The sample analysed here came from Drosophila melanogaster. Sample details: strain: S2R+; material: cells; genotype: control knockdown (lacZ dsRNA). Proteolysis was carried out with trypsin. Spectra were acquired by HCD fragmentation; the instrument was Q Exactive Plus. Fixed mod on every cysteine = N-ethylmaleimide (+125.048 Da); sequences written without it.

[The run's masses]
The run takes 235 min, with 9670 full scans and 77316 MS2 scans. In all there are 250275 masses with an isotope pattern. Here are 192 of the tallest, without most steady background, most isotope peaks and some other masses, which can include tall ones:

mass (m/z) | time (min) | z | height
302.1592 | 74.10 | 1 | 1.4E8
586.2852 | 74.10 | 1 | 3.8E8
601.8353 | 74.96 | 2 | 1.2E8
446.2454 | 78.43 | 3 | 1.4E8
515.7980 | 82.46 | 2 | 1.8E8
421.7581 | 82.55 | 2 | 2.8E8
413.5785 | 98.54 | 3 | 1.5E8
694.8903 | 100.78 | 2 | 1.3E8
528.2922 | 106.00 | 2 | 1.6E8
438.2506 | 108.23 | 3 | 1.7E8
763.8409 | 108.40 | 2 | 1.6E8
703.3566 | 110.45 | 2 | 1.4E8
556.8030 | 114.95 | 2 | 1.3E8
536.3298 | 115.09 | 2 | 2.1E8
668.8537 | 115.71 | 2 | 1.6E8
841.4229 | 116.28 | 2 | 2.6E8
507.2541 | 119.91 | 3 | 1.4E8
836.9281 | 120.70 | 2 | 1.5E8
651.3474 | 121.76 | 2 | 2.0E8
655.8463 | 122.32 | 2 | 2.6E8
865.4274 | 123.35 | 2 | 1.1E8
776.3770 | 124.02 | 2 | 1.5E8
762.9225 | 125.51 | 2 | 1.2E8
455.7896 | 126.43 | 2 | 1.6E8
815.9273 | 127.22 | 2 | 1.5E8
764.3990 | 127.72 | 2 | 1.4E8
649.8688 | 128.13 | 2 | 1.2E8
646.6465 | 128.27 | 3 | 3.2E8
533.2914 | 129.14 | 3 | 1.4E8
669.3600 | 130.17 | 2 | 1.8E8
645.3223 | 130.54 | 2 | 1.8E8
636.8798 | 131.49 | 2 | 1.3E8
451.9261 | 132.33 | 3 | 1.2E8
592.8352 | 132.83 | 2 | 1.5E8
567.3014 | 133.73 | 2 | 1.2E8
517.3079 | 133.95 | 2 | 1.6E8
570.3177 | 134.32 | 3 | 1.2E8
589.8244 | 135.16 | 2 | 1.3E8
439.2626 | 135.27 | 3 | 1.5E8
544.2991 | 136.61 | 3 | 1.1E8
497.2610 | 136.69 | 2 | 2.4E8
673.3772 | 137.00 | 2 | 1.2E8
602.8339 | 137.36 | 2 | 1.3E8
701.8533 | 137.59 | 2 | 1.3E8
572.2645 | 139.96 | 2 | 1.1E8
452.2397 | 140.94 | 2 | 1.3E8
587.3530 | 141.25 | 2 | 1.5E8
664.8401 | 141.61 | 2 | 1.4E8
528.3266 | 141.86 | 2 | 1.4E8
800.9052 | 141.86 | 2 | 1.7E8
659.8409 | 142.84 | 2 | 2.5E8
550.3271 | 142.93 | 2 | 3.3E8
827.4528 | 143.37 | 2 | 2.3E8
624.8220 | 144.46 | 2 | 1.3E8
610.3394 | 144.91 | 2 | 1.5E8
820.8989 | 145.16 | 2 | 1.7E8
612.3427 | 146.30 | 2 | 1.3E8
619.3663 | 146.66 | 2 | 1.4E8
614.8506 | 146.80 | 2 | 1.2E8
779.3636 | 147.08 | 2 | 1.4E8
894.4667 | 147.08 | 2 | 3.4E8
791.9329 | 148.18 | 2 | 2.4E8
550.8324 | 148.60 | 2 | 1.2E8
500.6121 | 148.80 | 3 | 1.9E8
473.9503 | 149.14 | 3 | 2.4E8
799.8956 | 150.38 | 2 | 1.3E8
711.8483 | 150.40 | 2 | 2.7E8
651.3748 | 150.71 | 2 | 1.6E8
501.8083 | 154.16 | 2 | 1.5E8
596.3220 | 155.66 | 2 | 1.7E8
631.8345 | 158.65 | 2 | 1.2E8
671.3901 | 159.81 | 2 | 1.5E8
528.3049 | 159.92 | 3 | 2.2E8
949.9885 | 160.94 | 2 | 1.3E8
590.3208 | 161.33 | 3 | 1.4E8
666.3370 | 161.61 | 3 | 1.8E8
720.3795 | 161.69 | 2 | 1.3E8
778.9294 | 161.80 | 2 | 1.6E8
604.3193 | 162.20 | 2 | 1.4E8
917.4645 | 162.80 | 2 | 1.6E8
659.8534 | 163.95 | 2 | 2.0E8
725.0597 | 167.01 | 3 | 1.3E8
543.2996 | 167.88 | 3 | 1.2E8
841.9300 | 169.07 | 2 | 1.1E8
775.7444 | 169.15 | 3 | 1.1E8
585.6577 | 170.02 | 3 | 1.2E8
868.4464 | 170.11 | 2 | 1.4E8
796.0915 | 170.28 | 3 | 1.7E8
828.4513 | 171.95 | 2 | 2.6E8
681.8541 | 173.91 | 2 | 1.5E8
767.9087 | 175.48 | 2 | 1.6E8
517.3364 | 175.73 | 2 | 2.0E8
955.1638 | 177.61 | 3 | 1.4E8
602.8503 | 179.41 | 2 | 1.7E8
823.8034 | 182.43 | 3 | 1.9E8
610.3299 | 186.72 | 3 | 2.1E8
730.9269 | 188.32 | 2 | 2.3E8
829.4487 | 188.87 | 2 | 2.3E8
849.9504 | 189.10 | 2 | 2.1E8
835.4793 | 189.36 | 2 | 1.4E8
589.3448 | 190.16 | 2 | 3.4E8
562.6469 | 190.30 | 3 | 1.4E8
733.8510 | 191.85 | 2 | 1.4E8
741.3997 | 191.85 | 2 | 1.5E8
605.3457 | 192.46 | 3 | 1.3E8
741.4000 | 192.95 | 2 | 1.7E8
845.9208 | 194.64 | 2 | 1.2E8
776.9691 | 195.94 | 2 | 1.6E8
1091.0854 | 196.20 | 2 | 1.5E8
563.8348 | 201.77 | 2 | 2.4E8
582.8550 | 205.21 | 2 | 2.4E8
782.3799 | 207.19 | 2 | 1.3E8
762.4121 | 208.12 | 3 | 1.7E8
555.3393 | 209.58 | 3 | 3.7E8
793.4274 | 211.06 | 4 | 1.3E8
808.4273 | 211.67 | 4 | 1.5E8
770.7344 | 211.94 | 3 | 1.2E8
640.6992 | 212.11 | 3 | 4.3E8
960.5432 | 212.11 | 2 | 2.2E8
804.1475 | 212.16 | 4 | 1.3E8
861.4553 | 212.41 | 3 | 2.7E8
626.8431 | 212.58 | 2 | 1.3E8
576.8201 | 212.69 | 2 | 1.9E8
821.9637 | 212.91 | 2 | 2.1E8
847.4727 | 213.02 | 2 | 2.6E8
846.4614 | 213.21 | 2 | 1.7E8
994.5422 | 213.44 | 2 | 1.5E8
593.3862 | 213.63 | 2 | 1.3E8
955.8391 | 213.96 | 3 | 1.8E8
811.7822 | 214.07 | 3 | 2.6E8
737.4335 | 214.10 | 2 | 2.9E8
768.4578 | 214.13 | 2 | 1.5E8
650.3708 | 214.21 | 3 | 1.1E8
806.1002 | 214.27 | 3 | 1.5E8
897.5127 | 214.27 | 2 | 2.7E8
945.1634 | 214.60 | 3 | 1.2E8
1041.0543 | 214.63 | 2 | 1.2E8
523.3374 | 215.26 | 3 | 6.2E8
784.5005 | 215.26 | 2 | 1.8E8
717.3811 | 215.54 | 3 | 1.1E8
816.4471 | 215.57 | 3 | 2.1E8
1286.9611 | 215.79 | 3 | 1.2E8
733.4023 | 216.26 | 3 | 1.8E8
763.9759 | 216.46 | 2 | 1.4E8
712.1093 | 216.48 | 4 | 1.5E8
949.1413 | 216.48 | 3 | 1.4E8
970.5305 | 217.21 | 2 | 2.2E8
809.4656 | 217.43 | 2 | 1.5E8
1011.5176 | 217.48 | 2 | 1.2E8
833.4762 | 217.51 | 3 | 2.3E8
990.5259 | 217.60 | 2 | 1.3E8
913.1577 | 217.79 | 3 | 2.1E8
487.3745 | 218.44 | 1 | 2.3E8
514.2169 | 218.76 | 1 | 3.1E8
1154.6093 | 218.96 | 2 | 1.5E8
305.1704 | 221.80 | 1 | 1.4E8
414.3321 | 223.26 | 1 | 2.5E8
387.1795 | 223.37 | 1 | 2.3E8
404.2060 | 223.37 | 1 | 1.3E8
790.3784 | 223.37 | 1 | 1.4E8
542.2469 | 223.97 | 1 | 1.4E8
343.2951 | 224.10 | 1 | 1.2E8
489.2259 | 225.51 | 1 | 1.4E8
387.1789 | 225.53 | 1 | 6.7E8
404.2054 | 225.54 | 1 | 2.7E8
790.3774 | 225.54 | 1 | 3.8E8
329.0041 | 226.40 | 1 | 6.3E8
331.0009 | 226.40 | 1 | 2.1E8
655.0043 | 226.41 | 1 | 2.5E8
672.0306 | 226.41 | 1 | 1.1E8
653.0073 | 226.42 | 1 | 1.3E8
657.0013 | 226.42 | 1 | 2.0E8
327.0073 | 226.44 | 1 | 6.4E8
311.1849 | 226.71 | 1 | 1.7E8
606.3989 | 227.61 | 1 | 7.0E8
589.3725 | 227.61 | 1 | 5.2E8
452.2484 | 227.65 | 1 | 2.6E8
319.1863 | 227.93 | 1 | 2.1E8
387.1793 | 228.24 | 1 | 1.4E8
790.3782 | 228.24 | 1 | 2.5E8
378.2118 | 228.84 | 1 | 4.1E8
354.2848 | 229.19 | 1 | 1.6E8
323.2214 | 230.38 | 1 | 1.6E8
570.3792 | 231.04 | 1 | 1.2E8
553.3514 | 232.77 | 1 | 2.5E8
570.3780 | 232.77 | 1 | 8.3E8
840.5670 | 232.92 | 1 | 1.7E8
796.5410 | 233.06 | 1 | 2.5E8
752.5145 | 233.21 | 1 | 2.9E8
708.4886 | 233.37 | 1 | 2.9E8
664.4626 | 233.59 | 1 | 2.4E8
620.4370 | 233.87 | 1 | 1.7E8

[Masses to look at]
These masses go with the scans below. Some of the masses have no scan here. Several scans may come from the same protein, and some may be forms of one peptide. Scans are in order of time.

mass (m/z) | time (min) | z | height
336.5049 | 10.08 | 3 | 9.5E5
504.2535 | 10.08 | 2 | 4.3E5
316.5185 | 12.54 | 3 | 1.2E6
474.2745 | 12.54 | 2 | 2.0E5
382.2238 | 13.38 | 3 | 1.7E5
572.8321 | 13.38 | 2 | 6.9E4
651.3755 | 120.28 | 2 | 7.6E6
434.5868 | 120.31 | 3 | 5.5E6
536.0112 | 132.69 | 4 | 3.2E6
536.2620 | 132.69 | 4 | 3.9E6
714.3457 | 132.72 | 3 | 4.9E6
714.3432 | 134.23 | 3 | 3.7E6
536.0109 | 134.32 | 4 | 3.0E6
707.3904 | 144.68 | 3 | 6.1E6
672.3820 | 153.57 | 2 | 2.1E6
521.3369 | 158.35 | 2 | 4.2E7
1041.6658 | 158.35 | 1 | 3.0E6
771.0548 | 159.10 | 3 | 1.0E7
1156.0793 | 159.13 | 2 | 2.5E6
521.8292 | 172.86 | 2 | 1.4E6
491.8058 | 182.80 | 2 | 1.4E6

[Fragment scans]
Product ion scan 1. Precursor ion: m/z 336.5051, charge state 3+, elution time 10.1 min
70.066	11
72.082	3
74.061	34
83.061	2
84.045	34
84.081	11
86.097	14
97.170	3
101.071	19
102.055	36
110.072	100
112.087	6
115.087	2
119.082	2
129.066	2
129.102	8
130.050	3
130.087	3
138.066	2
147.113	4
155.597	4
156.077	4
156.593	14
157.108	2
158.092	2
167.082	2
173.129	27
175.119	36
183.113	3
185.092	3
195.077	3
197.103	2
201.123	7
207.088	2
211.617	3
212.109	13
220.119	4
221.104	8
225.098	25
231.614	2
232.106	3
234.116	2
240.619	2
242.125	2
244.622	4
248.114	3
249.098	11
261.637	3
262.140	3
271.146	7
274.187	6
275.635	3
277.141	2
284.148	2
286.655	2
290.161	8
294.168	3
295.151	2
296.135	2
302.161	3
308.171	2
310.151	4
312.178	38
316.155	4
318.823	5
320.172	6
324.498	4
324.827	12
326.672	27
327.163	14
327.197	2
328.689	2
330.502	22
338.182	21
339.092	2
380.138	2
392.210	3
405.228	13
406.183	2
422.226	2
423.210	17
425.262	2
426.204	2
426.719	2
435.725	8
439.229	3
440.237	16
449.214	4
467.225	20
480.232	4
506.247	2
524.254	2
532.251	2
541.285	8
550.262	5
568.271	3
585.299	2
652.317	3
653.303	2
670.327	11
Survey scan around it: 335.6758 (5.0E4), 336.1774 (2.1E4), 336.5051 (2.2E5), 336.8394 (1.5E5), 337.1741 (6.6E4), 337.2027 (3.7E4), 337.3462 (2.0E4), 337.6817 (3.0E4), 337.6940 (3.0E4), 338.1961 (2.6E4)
Identified fragments:
* 175.119 = y1
* 312.178 = y2
* 156.593 = y2^2+
* 440.237 = y3
* 541.285 = y4
* 271.146 = y4^2+
* 670.327 = y5
* 392.210 = y6^2+
* 435.725 = y7^2+
* 225.098 = b2
* 338.182 = b3
* 467.225 = b4
* 234.116 = b4^2+
* 568.271 = b5
* 157.108 = y1-18
* 158.092 = y1-17
* 294.168 = y2-18
* 295.151 = y2-17
* 422.226 = y3-18
* 423.210 = y3-17
* 212.109 = y3-17^2+
* 524.254 = y4-17
* 262.140 = y4-18^2+
* 652.317 = y5-18
* 653.303 = y5-17
* 426.719 = y7-18^2+
* 207.088 = b2-18
* 320.172 = b3-18
* 449.214 = b4-18
* 550.262 = b5-18
* 275.635 = b5-18^2+
* 197.103 = a2
* 439.229 = a4
* 330.502 = parent-18^3+
* 173.129 = int(SI-28)
* 183.113 = int(SI-18)
* 201.123 = int(SI)
* 74.061 = Imm-T
* 84.045 = Imm-E-18
* 86.097 = Imm-L/I
* 101.071 = Imm-Q
* 102.055 = Imm-E
* 110.072 = Imm-H
* 112.087 = Imm-R-17
Peptide matches:
1. HSIETQHR (99%)
Source protein: Proteasome-associated protein ECM29 homolog (CG8858, Q9V677)

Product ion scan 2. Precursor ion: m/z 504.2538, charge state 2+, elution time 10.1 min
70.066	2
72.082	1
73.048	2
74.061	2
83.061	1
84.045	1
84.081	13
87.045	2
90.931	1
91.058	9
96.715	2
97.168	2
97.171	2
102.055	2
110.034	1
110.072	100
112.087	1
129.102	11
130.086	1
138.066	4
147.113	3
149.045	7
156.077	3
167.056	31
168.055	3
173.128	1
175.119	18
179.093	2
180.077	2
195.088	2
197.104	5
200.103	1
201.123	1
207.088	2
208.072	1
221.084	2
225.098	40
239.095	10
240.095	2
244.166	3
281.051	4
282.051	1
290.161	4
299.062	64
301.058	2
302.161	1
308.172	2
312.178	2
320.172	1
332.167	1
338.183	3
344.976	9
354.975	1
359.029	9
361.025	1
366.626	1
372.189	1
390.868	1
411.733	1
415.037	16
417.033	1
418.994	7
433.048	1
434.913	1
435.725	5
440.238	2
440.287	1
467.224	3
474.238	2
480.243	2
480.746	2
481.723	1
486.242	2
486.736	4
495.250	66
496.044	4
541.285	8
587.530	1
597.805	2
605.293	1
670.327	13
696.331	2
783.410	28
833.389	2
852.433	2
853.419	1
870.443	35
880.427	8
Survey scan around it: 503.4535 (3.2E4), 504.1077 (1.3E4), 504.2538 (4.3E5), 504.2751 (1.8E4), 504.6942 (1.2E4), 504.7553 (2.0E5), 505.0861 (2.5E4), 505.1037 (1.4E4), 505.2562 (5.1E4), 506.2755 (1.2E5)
Same neutral mass as scan 1, at another charge and at about the same time. The peaks in common include scan 1's b3, b4, y1, y2, y3, y4, y5 and y7^2+.
Identified fragments:
* 175.119 = y1
* 312.178 = y2
* 440.238 = y3
* 541.285 = y4
* 670.327 = y5
* 783.410 = y6
* 870.443 = y7
* 435.725 = y7^2+
* 225.098 = b2
* 338.183 = b3
* 467.224 = b4
* 696.331 = b6
* 833.389 = b7
* 852.433 = y7-18
* 853.419 = y7-17
* 207.088 = b2-18
* 320.172 = b3-18
* 197.104 = a2
* 495.250 = parent-18^2+
* 173.128 = int(SI-28)
* 201.123 = int(SI)
* 74.061 = Imm-T
* 84.045 = Imm-E-18
* 102.055 = Imm-E
* 110.072 = Imm-H
* 112.087 = Imm-R-17
Peptide matches:
1. HSIETQHR (99%)
Source protein: Proteasome-associated protein ECM29 homolog (CG8858, Q9V677)

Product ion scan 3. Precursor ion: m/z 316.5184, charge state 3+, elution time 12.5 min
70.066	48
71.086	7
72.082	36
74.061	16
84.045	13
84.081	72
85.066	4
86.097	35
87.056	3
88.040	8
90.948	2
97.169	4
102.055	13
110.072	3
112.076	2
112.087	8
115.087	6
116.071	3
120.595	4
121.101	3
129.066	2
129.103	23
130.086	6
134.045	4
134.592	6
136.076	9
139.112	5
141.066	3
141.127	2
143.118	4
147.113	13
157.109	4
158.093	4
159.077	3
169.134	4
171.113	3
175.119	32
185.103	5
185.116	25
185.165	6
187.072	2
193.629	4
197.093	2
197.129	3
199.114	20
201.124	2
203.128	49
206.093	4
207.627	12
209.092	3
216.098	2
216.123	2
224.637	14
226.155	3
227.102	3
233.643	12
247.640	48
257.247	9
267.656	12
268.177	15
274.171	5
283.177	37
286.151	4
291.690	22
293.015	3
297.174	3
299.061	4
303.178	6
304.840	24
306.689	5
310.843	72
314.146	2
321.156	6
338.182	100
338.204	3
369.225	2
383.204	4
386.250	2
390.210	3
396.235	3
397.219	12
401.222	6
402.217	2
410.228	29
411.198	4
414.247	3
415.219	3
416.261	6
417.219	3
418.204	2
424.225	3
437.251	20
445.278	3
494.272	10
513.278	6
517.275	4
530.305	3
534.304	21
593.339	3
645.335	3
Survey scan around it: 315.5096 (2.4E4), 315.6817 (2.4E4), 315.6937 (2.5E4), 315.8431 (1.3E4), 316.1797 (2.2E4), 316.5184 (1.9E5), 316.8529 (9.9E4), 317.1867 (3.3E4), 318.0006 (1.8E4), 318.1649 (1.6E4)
Identified fragments:
* 175.119 = y1
* 338.182 = y2
* 437.251 = y3
* 534.304 = y4
* 267.656 = y4^2+
* 410.228 = y6^2+
* 414.247 = b3
* 207.627 = b3^2+
* 157.109 = y1-18
* 158.093 = y1-17
* 321.156 = y2-17
* 517.275 = y4-17
* 645.335 = y5-18
* 401.222 = y6-18^2+
* 268.177 = b2-17
* 134.592 = b2-17^2+
* 396.235 = b3-18
* 397.219 = b3-17
* 199.114 = b3-17^2+
* 494.272 = b4-17
* 247.640 = b4-17^2+
* 593.339 = b5-17
* 297.174 = b5-17^2+
* 386.250 = a3
* 310.843 = parent-17^3+
* 169.134 = int(PV-28)
* 197.129 = int(PV)
* 209.092 = int(EP-18)
* 227.102 = int(EP)
* 286.151 = int(RE)
* 383.204 = int(REP)
* 70.066 = Imm-P
* 72.082 = Imm-V
* 84.045 = Imm-E-18
* 84.081 = Imm-K-17
* 102.055 = Imm-E
* 112.087 = Imm-R-17
* 136.076 = Imm-Y
Peptide matches:
1. KREPVYR (99%)
Source protein: Proteasome-associated protein ECM29 homolog (CG8858, Q9V677)

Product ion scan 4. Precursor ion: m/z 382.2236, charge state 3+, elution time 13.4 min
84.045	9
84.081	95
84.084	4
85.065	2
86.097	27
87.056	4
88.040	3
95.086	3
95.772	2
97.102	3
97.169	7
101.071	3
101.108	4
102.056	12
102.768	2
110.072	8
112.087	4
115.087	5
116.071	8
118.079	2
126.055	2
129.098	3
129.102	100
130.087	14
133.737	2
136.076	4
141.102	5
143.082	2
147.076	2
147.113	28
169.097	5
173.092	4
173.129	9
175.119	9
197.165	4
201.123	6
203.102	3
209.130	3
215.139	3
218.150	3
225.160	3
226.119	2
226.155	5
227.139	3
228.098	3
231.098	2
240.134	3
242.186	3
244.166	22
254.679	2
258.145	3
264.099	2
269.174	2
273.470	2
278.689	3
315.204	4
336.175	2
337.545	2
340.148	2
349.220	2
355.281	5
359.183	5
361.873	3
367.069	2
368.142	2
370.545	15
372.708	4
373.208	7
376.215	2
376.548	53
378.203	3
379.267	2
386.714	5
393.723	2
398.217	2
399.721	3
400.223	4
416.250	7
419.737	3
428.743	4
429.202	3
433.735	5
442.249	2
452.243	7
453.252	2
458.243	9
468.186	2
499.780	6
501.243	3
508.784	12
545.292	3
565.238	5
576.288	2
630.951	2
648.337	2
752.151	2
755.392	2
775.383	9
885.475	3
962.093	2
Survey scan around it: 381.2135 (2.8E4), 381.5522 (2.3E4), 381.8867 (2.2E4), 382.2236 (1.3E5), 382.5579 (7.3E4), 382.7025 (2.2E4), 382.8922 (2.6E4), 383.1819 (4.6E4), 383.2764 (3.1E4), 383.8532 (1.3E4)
Identified fragments:
* 147.113 = y1
* 244.166 = y2
* 315.204 = y3
* 416.250 = y4
* 545.292 = y5
* 775.383 = y7
* 452.243 = y8^2+
* 508.784 = y9^2+
* 242.186 = b2
* 499.780 = b9^2+
* 129.102 = y1-18
* 130.087 = y1-17
* 226.155 = y2-18
* 227.139 = y2-17
* 885.475 = y8-18
* 225.160 = b2-17
* 442.249 = b8-18^2+
* 101.108 = a1
* 376.548 = parent-17^3+
* 84.045 = Imm-E-18
* 84.081 = Imm-K-17
* 86.097 = Imm-L/I
* 102.056 = Imm-E
Peptide matches:
1. KIKTEETAPK (99%)
Source protein: Proteasome-associated protein ECM29 homolog (CG8858, Q9V677)

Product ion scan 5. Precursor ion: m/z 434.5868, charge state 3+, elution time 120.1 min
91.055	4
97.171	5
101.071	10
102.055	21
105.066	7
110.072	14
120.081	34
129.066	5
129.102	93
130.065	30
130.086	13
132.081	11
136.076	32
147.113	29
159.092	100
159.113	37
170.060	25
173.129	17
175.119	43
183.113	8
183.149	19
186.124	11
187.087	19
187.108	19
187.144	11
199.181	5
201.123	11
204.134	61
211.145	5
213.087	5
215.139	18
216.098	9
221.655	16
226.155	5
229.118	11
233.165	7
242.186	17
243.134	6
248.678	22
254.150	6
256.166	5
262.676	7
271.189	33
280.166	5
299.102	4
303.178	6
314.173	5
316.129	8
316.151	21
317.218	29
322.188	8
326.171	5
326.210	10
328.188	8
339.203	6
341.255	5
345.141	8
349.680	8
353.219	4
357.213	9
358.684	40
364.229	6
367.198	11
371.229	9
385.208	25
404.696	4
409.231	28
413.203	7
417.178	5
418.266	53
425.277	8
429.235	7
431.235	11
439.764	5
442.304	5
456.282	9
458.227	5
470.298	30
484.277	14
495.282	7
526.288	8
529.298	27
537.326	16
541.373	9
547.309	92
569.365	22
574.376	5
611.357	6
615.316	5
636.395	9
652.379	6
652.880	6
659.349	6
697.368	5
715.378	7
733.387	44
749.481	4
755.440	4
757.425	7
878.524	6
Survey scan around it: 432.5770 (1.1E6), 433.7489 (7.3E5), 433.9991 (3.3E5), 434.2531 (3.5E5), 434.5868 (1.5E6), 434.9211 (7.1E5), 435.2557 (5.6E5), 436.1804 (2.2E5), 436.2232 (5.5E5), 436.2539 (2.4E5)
Identified fragments:
* 147.113 = y1
* 204.134 = y2
* 317.218 = y3
* 159.113 = y3^2+
* 418.266 = y4
* 547.309 = y5
* 733.387 = y6
* 367.198 = y6^2+
* 242.186 = b2
* 371.229 = b3
* 470.298 = b4
* 569.365 = b5
* 755.440 = b6
* 129.102 = y1-18
* 130.086 = y1-17
* 186.124 = y2-18
* 187.108 = y2-17
* 201.123 = y4-17^2+
* 529.298 = y5-18
* 715.378 = y6-18
* 358.684 = y6-17^2+
* 353.219 = b3-18
* 442.304 = a4
* 541.373 = a5
* 187.144 = int(TL-28)
* 215.139 = int(TL)
* 229.118 = int(EV)
* 316.129 = int(WE)
* 328.188 = int(EVV)
* 339.203 = int(KEV-18)
* 357.213 = int(KEV)
* 417.178 = int(WET)
* 456.282 = int(KEVV)
* 102.055 = Imm-E
* 159.092 = Imm-W
Peptide matches:
1. LKEVVWETLGK (99%)
Source protein: Proteasome-associated protein ECM29 homolog (CG8858, Q9V677)

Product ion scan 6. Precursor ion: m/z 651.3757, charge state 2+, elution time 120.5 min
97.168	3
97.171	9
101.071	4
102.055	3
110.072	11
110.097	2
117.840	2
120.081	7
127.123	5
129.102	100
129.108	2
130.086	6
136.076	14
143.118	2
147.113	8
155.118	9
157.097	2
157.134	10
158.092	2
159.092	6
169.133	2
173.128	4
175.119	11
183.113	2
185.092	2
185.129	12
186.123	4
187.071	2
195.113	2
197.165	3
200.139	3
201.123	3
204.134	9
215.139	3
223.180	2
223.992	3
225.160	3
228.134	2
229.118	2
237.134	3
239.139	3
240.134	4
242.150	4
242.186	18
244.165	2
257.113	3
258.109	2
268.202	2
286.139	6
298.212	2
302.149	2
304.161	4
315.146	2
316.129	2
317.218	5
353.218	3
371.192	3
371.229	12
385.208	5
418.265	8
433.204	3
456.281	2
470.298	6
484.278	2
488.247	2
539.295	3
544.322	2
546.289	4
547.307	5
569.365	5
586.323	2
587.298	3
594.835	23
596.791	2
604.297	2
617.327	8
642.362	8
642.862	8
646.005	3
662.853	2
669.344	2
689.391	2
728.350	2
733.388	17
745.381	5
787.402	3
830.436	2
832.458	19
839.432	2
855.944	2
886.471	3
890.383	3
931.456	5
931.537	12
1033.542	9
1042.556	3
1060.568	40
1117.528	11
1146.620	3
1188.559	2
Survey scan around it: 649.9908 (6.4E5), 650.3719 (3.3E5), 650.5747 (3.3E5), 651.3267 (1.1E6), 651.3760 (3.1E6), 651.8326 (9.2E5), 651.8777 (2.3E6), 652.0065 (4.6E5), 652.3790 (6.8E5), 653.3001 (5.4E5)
Same neutral mass as scan 5, in a different charge state and at about the same time. The peaks in common include scan 5's b4, b5, y1, y2, y3, y4, y5 and y6.
Identified fragments:
* 147.113 = y1
* 204.134 = y2
* 317.218 = y3
* 418.265 = y4
* 547.307 = y5
* 733.388 = y6
* 832.458 = y7
* 1060.568 = y9
* 594.835 = y10^2+
* 242.186 = b2
* 371.229 = b3
* 470.298 = b4
* 569.365 = b5
* 129.102 = y1-18
* 130.086 = y1-17
* 186.123 = y2-18
* 1042.556 = y9-18
* 586.323 = y10-17^2+
* 225.160 = b2-17
* 353.218 = b3-18
* 642.862 = parent-17^2+
* 456.281 = int(KEVV)
* 102.055 = Imm-E
* 159.092 = Imm-W
Peptide matches:
1. LKEVVWETLGK (99%)
Source protein: Proteasome-associated protein ECM29 homolog (CG8858, Q9V677)

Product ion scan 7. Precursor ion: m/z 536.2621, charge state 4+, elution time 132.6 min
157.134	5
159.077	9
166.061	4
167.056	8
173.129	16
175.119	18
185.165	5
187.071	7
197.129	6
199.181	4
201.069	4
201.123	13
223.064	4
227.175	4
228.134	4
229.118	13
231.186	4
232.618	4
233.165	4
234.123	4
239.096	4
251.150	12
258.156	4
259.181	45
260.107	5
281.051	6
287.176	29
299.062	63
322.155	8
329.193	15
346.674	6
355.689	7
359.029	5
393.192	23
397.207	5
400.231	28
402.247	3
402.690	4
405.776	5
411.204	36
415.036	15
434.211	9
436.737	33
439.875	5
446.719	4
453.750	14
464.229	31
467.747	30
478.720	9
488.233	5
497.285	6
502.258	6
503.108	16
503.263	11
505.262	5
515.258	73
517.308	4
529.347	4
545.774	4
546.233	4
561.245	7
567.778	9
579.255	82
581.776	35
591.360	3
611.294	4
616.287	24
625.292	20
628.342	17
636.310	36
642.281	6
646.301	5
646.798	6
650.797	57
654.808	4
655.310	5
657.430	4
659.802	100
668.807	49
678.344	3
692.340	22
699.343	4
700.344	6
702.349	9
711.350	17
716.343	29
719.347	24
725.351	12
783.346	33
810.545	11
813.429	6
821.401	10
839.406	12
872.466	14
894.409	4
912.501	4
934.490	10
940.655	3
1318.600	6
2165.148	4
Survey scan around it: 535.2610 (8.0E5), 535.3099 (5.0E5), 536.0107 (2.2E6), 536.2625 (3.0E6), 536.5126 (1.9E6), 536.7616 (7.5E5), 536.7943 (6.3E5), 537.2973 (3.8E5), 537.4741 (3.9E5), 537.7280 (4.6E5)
Identified fragments:
* 175.119 = y1
* 322.155 = y2
* 393.192 = y3
* 464.229 = y4
* 232.618 = y4^2+
* 579.255 = y5
* 692.340 = y6
* 346.674 = y6^2+
* 821.401 = b7
* 411.204 = b7^2+
* 934.490 = b8
* 467.747 = b8^2+
* 581.776 = b9^2+
* 625.292 = b10^2+
* 668.807 = b11^2+
* 725.351 = b12^2+
* 839.406 = b14^2+
* 258.156 = y2-64
* 329.193 = y3-64
* 400.231 = y4-64
* 515.258 = y5-64
* 561.245 = y5-18
* 628.342 = y6-64
* 402.690 = b7-17^2+
* 616.287 = b10-18^2+
* 1318.600 = b11-18
* 659.802 = b11-18^2+
* 716.343 = b12-18^2+
Peptide matches:
1. GLDRNHQICSSIIDAAM[+15.9949]R at M+1 (99%)
Source protein: Proteasome-associated protein ECM29 homolog (CG8858, Q9V677)

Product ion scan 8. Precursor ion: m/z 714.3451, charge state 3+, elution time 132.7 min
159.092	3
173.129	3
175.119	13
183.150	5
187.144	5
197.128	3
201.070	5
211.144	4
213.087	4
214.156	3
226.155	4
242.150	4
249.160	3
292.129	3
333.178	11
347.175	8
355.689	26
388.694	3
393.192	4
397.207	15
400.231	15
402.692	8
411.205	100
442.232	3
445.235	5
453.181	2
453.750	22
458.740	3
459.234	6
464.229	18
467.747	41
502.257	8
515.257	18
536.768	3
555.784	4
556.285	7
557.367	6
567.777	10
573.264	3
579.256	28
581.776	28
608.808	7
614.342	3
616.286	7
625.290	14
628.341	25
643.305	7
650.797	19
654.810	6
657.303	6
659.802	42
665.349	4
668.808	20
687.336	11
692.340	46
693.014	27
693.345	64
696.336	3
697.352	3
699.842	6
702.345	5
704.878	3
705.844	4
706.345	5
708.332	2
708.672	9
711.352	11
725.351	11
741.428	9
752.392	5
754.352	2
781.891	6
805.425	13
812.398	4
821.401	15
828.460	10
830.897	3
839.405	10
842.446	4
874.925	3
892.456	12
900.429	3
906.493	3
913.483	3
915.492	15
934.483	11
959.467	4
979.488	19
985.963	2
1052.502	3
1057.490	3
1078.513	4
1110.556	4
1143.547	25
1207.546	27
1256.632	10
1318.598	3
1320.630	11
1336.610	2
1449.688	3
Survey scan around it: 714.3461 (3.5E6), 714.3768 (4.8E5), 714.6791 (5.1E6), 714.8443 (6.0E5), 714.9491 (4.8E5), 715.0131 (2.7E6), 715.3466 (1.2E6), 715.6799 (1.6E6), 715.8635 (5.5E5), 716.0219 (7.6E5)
Identified fragments:
* 175.119 = y1
* 393.192 = y3
* 464.229 = y4
* 579.256 = y5
* 692.340 = y6
* 805.425 = y7
* 892.456 = y8
* 979.488 = y9
* 1207.546 = y10
* 1320.630 = y11
* 985.963 = y16^2+
* 556.285 = b5
* 693.345 = b6
* 347.175 = b6^2+
* 821.401 = b7
* 411.205 = b7^2+
* 934.483 = b8
* 467.747 = b8^2+
* 581.776 = b9^2+
* 625.290 = b10^2+
* 1336.610 = b11
* 668.808 = b11^2+
* 1449.688 = b12
* 725.351 = b12^2+
* 781.891 = b13^2+
* 839.405 = b14^2+
* 874.925 = b15^2+
* 400.231 = y4-64
* 515.257 = y5-64
* 628.341 = y6-64
* 741.428 = y7-64
* 828.460 = y8-64
* 915.492 = y9-64
* 1143.547 = y10-64
* 1256.632 = y11-64
* 402.692 = b7-17^2+
* 458.740 = b8-18^2+
* 459.234 = b8-17^2+
* 573.264 = b9-17^2+
* 616.286 = b10-18^2+
* 1318.598 = b11-18
* 659.802 = b11-18^2+
* 830.897 = b14-17^2+
* 665.349 = a6
* 906.493 = a8
* 693.014 = parent-64^3+
* 708.672 = parent-17^3+
* 214.156 = int(QI-28)
* 242.150 = int(QI)
Peptide matches:
1. GLDRNHQICSSIIDAAM[+15.9949]R (99%)
Source protein: Proteasome-associated protein ECM29 homolog (CG8858, Q9V677)

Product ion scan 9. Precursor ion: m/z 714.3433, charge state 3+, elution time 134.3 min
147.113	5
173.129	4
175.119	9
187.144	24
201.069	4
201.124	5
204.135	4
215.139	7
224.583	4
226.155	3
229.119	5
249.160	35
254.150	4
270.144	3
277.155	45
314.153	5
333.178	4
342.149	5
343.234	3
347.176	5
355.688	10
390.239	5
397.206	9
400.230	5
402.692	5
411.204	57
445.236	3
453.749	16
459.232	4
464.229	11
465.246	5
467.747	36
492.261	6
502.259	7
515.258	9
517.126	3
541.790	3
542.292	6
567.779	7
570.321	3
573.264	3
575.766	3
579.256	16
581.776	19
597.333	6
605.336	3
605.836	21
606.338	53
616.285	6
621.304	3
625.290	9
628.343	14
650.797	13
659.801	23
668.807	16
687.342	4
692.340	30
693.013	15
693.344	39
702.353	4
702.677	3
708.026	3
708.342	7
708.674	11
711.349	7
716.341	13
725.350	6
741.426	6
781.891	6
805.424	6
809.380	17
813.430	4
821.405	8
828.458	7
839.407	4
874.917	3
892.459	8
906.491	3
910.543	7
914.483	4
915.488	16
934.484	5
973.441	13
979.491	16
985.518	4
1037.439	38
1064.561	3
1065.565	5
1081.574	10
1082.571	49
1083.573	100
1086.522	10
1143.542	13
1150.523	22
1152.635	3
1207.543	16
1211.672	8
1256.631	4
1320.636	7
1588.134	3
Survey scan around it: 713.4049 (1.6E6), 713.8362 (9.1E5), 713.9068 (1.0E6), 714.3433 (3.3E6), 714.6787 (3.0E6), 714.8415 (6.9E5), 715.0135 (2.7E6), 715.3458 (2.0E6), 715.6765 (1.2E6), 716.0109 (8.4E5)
Same precursor as scan 8, but 2 min later. Recurring here: that scan's y4, y5, y6, y7, y8, y9, y10 and y11.
Identified fragments:
* 175.119 = y1
* 464.229 = y4
* 579.256 = y5
* 692.340 = y6
* 805.424 = y7
* 892.459 = y8
* 979.491 = y9
* 1207.543 = y10
* 1320.636 = y11
* 693.344 = b6
* 347.176 = b6^2+
* 821.405 = b7
* 411.204 = b7^2+
* 934.484 = b8
* 467.747 = b8^2+
* 581.776 = b9^2+
* 625.290 = b10^2+
* 668.807 = b11^2+
* 725.350 = b12^2+
* 781.891 = b13^2+
* 839.407 = b14^2+
* 874.917 = b15^2+
* 400.230 = y4-64
* 515.258 = y5-64
* 628.343 = y6-64
* 741.426 = y7-64
* 828.458 = y8-64
* 915.488 = y9-64
* 1143.542 = y10-64
* 1256.631 = y11-64
* 402.692 = b7-17^2+
* 459.232 = b8-17^2+
* 573.264 = b9-17^2+
* 616.285 = b10-18^2+
* 659.801 = b11-18^2+
* 716.341 = b12-18^2+
* 906.491 = a8
* 693.013 = parent-64^3+
* 708.342 = parent-18^3+
* 708.674 = parent-17^3+
Peptide matches:
1. GLDRNHQICSSIIDAAM[+15.9949]R (99%)
Source protein: Proteasome-associated protein ECM29 homolog (CG8858, Q9V677)

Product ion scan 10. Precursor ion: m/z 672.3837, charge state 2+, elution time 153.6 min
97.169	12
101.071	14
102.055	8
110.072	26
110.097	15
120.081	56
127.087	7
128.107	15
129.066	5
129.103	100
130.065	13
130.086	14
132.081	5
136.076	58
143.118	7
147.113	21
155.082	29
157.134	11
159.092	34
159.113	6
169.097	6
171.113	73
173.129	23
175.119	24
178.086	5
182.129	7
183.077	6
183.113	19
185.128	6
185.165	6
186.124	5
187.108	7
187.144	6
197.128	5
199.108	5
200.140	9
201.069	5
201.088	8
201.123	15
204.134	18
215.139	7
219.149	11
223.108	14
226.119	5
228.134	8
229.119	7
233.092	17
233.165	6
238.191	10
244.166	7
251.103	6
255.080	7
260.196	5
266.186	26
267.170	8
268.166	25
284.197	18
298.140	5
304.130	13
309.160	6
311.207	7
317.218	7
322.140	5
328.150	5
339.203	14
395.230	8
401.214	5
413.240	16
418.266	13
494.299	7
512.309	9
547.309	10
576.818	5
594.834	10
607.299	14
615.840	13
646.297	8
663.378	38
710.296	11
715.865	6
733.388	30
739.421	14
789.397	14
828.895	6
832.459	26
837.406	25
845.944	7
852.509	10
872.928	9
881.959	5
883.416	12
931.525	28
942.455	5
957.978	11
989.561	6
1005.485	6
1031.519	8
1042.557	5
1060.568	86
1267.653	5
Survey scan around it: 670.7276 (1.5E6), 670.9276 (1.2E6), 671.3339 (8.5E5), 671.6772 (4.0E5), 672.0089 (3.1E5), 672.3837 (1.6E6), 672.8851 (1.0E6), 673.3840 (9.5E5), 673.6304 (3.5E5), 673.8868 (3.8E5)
Against scan 5, the neutral mass is about 42.01 Da heavier. Shared peaks include scan 5's y1, y2, y3, y4, y5 and y6. Shifted by that mass: that scan's b2 to 284.197, b3 to 413.240, b4 to 512.309.
Identified fragments:
* 147.113 = y1
* 204.134 = y2
* 317.218 = y3
* 418.266 = y4
* 547.309 = y5
* 733.388 = y6
* 832.459 = y7
* 931.525 = y8
* 1060.568 = y9
* 594.834 = y10^2+
* 284.197 = b2
* 413.240 = b3
* 512.309 = b4
* 129.103 = y1-18
* 130.086 = y1-17
* 186.124 = y2-18
* 187.108 = y2-17
* 1042.557 = y9-18
* 266.186 = b2-18
* 267.170 = b2-17
* 395.230 = b3-18
* 494.299 = b4-18
* 128.107 = a1
* 663.378 = parent-18^2+
* 102.055 = Imm-E
* 159.092 = Imm-W
Peptide matches:
1. [+42.0106]-LKEVVWETLGK (80%)
2. something else (20%)
Source protein: Proteasome-associated protein ECM29 homolog (CG8858, Q9V677), if the peptide is right

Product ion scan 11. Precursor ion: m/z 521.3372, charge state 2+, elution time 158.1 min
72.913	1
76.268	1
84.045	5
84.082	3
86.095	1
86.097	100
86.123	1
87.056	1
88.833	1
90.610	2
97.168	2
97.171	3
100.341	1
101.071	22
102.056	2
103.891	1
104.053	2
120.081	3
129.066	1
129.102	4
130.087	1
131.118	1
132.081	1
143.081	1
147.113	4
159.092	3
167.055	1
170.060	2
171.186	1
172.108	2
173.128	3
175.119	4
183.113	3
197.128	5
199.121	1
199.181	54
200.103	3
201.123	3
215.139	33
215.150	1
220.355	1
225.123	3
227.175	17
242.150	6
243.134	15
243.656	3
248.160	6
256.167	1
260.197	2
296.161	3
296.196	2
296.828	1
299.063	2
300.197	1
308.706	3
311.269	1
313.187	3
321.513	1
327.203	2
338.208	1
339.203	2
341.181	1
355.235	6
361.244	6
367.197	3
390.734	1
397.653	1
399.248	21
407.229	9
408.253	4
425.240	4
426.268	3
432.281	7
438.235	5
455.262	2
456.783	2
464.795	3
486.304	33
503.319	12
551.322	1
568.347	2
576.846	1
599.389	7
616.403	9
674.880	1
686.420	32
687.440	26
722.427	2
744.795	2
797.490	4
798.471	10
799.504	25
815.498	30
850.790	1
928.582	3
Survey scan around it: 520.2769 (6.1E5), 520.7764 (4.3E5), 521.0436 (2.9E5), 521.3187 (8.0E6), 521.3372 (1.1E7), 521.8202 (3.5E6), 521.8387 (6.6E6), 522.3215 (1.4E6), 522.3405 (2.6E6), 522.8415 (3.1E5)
Identified fragments:
* 147.113 = y1
* 248.160 = y2
* 361.244 = y3
* 432.281 = y4
* 503.319 = y5
* 616.403 = y6
* 308.706 = y6^2+
* 687.440 = y7
* 815.498 = y8
* 408.253 = y8^2+
* 928.582 = y9
* 464.795 = y9^2+
* 227.175 = b2
* 355.235 = b3
* 426.268 = b4
* 129.102 = y1-18
* 130.087 = y1-17
* 797.490 = y8-18
* 798.471 = y8-17
* 399.248 = y8-18^2+
* 338.208 = b3-17
* 199.181 = a2
* 143.081 = int(AA)
* 172.108 = int(QA-28)
* 197.128 = int(LT-18)
* 200.103 = int(QA)
* 215.139 = int(LT)
* 242.150 = int(LQ)
* 256.167 = int(ALA)
* 313.187 = int(LQA)
* 327.203 = int(ALAA)
* 84.045 = Imm-Q-17
* 84.082 = Imm-K-17
* 86.097 = Imm-L/I
* 101.071 = Imm-Q
Peptide matches:
1. LLQALAALTK (99%)
Source protein: Proteasome-associated protein ECM29 homolog (CG8858, Q9V677)
Likely co-fragmented peptide: EIISLPTLR [z=2] - y1 175.119, b2 243.134, y4 486.304, y5 599.389, y6 686.420, y7 799.504

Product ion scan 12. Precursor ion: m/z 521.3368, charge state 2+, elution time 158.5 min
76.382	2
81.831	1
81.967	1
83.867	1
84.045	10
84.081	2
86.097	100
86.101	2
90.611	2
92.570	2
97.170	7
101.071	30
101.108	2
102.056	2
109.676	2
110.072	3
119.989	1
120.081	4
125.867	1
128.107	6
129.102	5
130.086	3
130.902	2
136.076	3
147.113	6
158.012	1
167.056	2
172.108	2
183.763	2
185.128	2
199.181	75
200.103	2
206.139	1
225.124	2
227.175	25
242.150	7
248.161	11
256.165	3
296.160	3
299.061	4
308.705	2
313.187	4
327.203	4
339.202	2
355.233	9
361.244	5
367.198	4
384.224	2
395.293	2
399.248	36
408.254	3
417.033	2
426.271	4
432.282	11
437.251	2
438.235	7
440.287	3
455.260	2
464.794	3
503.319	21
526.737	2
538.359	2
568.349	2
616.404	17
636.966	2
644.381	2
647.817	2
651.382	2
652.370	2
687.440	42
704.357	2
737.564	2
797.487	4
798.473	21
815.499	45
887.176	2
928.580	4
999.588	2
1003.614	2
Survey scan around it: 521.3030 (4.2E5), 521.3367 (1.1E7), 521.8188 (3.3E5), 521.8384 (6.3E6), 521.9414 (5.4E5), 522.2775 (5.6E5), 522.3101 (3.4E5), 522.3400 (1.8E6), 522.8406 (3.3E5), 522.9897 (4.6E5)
Same precursor as scan 11 and at about the same time. Recurring here: that scan's y5, y6, y6^2+, y7, y8, y8^2+, y9 and y9^2+.
Identified fragments:
* 147.113 = y1
* 248.161 = y2
* 361.244 = y3
* 432.282 = y4
* 503.319 = y5
* 616.404 = y6
* 308.705 = y6^2+
* 687.440 = y7
* 815.499 = y8
* 408.254 = y8^2+
* 928.580 = y9
* 464.794 = y9^2+
* 227.175 = b2
* 355.233 = b3
* 426.271 = b4
* 129.102 = y1-18
* 130.086 = y1-17
* 797.487 = y8-18
* 798.473 = y8-17
* 399.248 = y8-18^2+
* 199.181 = a2
* 172.108 = int(QA-28)
* 185.128 = int(AL)
* 200.103 = int(QA)
* 242.150 = int(LQ)
* 256.165 = int(ALA)
* 313.187 = int(LQA)
* 327.203 = int(ALAA)
* 384.224 = int(QALA)
* 84.045 = Imm-Q-17
* 84.081 = Imm-K-17
* 86.097 = Imm-L/I
* 101.071 = Imm-Q
* 101.108 = Imm-K
Peptide matches:
1. LLQALAALTK (99%)
Source protein: Proteasome-associated protein ECM29 homolog (CG8858, Q9V677)

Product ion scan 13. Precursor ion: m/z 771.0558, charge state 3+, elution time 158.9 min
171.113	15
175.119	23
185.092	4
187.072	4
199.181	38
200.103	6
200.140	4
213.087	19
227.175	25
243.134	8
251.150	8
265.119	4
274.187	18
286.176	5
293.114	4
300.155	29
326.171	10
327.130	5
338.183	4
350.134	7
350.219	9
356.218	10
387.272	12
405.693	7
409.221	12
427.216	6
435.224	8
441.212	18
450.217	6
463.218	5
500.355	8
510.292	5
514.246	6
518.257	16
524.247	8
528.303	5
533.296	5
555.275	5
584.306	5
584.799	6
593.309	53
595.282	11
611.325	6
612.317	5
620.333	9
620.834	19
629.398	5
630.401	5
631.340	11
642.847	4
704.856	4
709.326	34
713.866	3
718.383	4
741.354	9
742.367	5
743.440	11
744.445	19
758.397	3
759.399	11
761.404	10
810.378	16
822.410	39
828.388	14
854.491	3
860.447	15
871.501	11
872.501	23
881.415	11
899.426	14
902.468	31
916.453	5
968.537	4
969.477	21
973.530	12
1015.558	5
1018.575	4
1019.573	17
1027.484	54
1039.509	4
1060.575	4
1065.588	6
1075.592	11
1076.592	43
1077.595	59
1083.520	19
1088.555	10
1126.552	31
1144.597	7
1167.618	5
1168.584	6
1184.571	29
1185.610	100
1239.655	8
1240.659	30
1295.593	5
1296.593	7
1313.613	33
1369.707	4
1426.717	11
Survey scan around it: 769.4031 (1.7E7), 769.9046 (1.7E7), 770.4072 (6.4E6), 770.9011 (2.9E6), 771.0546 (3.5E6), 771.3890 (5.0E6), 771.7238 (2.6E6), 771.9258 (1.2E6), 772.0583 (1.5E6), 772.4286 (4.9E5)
Identified fragments:
* 518.257 = y4
* 631.340 = y5
* 759.399 = y6
* 860.447 = y7
* 973.530 = y8
* 1088.555 = y9
* 1185.610 = y10
* 593.309 = y10^2+
* 642.847 = y11^2+
* 251.150 = b2
* 350.219 = b3
* 612.317 = b5
* 741.354 = b6
* 828.388 = b7
* 899.426 = b8
* 450.217 = b8^2+
* 1027.484 = b9
* 514.246 = b9^2+
* 1126.552 = b10
* 742.367 = y6-17
* 1168.584 = y10-17
* 584.306 = y10-18^2+
* 584.799 = y10-17^2+
* 810.378 = b7-18
* 405.693 = b7-18^2+
* 881.415 = b8-18
* 441.212 = b8-18^2+
* 326.171 = int(PDL)
* 427.216 = int(PDLT)
* 555.275 = int(PDLTQ)
Peptide matches:
1. LHVFDESAQVPDLTQINQEK (99%)
Source protein: Proteasome-associated protein ECM29 homolog (CG8858, Q9V677)

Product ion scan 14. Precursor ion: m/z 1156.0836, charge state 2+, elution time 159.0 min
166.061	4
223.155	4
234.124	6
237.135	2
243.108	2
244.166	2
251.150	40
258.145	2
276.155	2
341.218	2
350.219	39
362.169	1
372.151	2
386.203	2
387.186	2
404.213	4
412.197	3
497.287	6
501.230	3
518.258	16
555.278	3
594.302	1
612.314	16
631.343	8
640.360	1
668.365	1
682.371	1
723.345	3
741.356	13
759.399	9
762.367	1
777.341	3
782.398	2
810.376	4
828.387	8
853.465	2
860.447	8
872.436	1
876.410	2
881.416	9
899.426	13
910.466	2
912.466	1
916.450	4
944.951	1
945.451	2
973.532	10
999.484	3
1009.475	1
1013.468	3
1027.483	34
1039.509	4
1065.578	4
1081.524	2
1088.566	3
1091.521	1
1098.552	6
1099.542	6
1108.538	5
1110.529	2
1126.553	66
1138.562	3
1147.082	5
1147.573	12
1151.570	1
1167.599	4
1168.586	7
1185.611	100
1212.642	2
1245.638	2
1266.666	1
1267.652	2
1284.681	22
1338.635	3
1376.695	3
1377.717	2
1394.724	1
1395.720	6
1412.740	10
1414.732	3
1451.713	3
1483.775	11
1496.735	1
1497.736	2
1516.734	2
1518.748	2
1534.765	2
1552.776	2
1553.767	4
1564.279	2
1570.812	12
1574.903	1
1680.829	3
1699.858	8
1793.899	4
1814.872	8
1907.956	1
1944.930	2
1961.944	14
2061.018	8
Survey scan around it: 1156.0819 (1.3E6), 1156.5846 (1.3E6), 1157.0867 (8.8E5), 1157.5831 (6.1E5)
Same neutral mass as scan 13, at another charge and at about the same time. Recurring here: scan 13's b10, y4, y5, y6, y7, y8, y9 and y10.
Identified fragments:
* 276.155 = y2
* 404.213 = y3
* 518.258 = y4
* 631.343 = y5
* 759.399 = y6
* 860.447 = y7
* 973.532 = y8
* 1088.566 = y9
* 1185.611 = y10
* 1284.681 = y11
* 1412.740 = y12
* 1483.775 = y13
* 1570.812 = y14
* 1699.858 = y15
* 1814.872 = y16
* 1961.944 = y17
* 2061.018 = y18
* 1099.542 = y19^2+
* 251.150 = b2
* 350.219 = b3
* 497.287 = b4
* 612.314 = b5
* 741.356 = b6
* 828.387 = b7
* 899.426 = b8
* 1027.483 = b9
* 1126.553 = b10
* 1338.635 = b12
* 1451.713 = b13
* 1552.776 = b14
* 1680.829 = b15
* 1793.899 = b16
* 1907.956 = b17
* 258.145 = y2-18
* 386.203 = y3-18
* 387.186 = y3-17
* 501.230 = y4-17
* 1167.599 = y10-18
* 1168.586 = y10-17
* 1266.666 = y11-18
* 1267.652 = y11-17
* 1394.724 = y12-18
* 1395.720 = y12-17
* 1553.767 = y14-17
* 1944.930 = y17-17
* 594.302 = b5-18
* 723.345 = b6-18
* 810.376 = b7-18
* 881.416 = b8-18
* 1009.475 = b9-18
* 1108.538 = b10-18
* 1534.765 = b14-18
* 223.155 = a2
* 999.484 = a9
* 1098.552 = a10
* 1147.082 = parent-18^2+
* 1147.573 = parent-17^2+
* 237.135 = int(HV)
* 243.108 = int(NQ)
* 362.169 = int(VFD)
* 372.151 = int(NQE)
* 555.278 = int(PDLTQ)
* 668.365 = int(PDLTQI)
Peptide matches:
1. LHVFDESAQVPDLTQINQEK (99%)
Source protein: Proteasome-associated protein ECM29 homolog (CG8858, Q9V677)

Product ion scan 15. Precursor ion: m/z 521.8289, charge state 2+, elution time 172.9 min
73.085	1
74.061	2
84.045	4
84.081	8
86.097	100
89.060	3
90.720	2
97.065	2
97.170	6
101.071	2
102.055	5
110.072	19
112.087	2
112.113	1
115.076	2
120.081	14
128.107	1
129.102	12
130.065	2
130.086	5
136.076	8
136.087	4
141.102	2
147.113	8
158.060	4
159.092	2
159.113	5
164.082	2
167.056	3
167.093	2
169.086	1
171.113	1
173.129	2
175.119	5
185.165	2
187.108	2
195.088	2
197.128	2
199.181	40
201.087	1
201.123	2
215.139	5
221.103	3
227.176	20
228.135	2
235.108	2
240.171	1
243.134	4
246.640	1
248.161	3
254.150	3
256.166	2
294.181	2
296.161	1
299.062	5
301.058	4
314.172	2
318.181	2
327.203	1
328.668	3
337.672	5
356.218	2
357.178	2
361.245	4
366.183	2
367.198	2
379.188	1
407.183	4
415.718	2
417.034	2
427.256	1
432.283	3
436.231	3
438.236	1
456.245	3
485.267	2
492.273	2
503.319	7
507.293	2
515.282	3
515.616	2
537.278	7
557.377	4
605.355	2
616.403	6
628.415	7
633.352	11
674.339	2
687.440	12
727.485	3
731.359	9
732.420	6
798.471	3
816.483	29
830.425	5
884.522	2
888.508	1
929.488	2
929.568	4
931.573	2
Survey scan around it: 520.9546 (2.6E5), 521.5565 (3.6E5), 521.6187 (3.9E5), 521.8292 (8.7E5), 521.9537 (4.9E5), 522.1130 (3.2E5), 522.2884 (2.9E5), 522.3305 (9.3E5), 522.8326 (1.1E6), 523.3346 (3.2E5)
Compared with scan 11, this peptide measures about 0.98 Da heavier. Recurring here: scan 11's b2, y1, y2, y3, y4, y5, y6 and y7. Moved by the same mass: that scan's b3 to 356.218, b4 to 427.256, y8 to 816.483, y9 to 929.568.
Identified fragments:
* 147.113 = y1
* 248.161 = y2
* 361.245 = y3
* 432.283 = y4
* 503.319 = y5
* 616.403 = y6
* 687.440 = y7
* 816.483 = y8
* 929.568 = y9
* 227.176 = b2
* 356.218 = b3
* 427.256 = b4
* 129.102 = y1-18
* 130.086 = y1-17
* 798.471 = y8-18
* 199.181 = a2
* 197.128 = int(LT-18)
* 201.087 = int(Q[+0.9840]A)
* 215.139 = int(LT)
* 243.134 = int(LQ[+0.9840])
* 256.166 = int(ALA)
* 314.172 = int(LQ[+0.9840]A)
* 327.203 = int(ALAA)
* 74.061 = Imm-T
* 84.081 = Imm-K-17
* 86.097 = Imm-L/I
Peptide matches:
1. LLQ[+0.9840]ALAALTK (99%)
Source protein: Proteasome-associated protein ECM29 homolog (CG8858, Q9V677)

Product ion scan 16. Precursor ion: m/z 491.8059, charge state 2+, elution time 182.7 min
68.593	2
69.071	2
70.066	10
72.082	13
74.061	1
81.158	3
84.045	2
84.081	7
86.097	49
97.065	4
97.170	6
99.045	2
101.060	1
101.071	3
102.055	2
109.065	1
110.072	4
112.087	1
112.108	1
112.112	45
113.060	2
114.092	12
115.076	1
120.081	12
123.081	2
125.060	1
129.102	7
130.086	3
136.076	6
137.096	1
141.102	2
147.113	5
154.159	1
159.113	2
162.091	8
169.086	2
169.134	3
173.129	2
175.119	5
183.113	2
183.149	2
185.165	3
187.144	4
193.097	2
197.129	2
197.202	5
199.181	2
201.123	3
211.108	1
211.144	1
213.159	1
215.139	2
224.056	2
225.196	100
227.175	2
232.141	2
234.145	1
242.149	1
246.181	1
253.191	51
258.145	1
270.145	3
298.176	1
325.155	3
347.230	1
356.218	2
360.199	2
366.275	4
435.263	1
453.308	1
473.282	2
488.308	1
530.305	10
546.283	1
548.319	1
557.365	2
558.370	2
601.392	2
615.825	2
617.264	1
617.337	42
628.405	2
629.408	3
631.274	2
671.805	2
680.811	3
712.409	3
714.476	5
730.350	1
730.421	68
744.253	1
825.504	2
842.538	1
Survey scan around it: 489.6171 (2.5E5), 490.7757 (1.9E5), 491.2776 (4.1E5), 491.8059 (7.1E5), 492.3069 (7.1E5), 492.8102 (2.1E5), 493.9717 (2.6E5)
Identified fragments:
* 175.119 = y1
* 232.141 = y2
* 360.199 = y3
* 473.282 = y4
* 530.305 = y5
* 617.337 = y6
* 730.421 = y7
* 253.191 = b2
* 366.275 = b3
* 453.308 = b4
* 712.409 = y7-18
* 112.112 = a1
* 225.196 = a2
* 173.129 = int(LS-28)
* 183.113 = int(LS-18)
* 199.181 = int(LL-28)
* 201.123 = int(LS)
* 227.175 = int(LL)
* 242.149 = int(LQ)
* 258.145 = int(LSG)
* 84.045 = Imm-Q-17
* 86.097 = Imm-L/I
* 101.071 = Imm-Q
* 112.087 = Imm-R-17
Peptide matches:
1. [+26.0157]-LLLSGLQGR (45%)
2. something else (55%)
Source protein: Proteasome-associated protein ECM29 homolog (CG8858, Q9V677), if the peptide is right

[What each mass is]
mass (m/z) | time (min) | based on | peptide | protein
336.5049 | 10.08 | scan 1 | HSIETQHR | CG8858
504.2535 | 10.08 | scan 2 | HSIETQHR | CG8858
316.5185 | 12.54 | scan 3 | KREPVYR | CG8858
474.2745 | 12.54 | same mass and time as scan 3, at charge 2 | KREPVYR | CG8858
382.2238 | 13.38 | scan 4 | KIKTEETAPK | CG8858
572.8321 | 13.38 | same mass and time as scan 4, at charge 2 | KIKTEETAPK | CG8858
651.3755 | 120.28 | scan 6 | LKEVVWETLGK | CG8858
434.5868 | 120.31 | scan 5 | LKEVVWETLGK | CG8858
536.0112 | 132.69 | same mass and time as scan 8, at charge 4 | GLDRNHQICSSIIDAAM[+15.9949]R | CG8858
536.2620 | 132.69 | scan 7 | GLDRNHQICSSIIDAAM[+15.9949]R at M+1 | CG8858
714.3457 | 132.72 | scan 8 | GLDRNHQICSSIIDAAM[+15.9949]R | CG8858
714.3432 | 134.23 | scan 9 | GLDRNHQICSSIIDAAM[+15.9949]R | CG8858
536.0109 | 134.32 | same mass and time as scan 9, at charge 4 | GLDRNHQICSSIIDAAM[+15.9949]R | CG8858
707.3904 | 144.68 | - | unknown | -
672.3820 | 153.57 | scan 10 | [+42.0106]-LKEVVWETLGK (uncertain) | CG8858, if the peptide is right
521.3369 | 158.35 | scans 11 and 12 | LLQALAALTK | CG8858
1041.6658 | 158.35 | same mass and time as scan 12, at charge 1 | LLQALAALTK | CG8858
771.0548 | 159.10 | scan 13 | LHVFDESAQVPDLTQINQEK | CG8858
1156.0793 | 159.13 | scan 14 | LHVFDESAQVPDLTQINQEK | CG8858
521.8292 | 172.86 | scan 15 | LLQ[+0.9840]ALAALTK | CG8858
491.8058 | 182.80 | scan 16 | [+26.0157]-LLLSGLQGR (only a guess) | CG8858, if the peptide is right

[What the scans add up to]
- Scans 1, 2, 3, 4, 5, 6, 7, 8, 9, 11, 12, 13, 14 and 15: 7 peptides of Proteasome-associated protein ECM29 homolog (CG8858, Q9V677). These scans cover residues 1607-1634, 1638-1644, 1710-1720, 1725-1732 and 1767-1796 of its 1890 residues. Scans 10 and 16 may belong here too.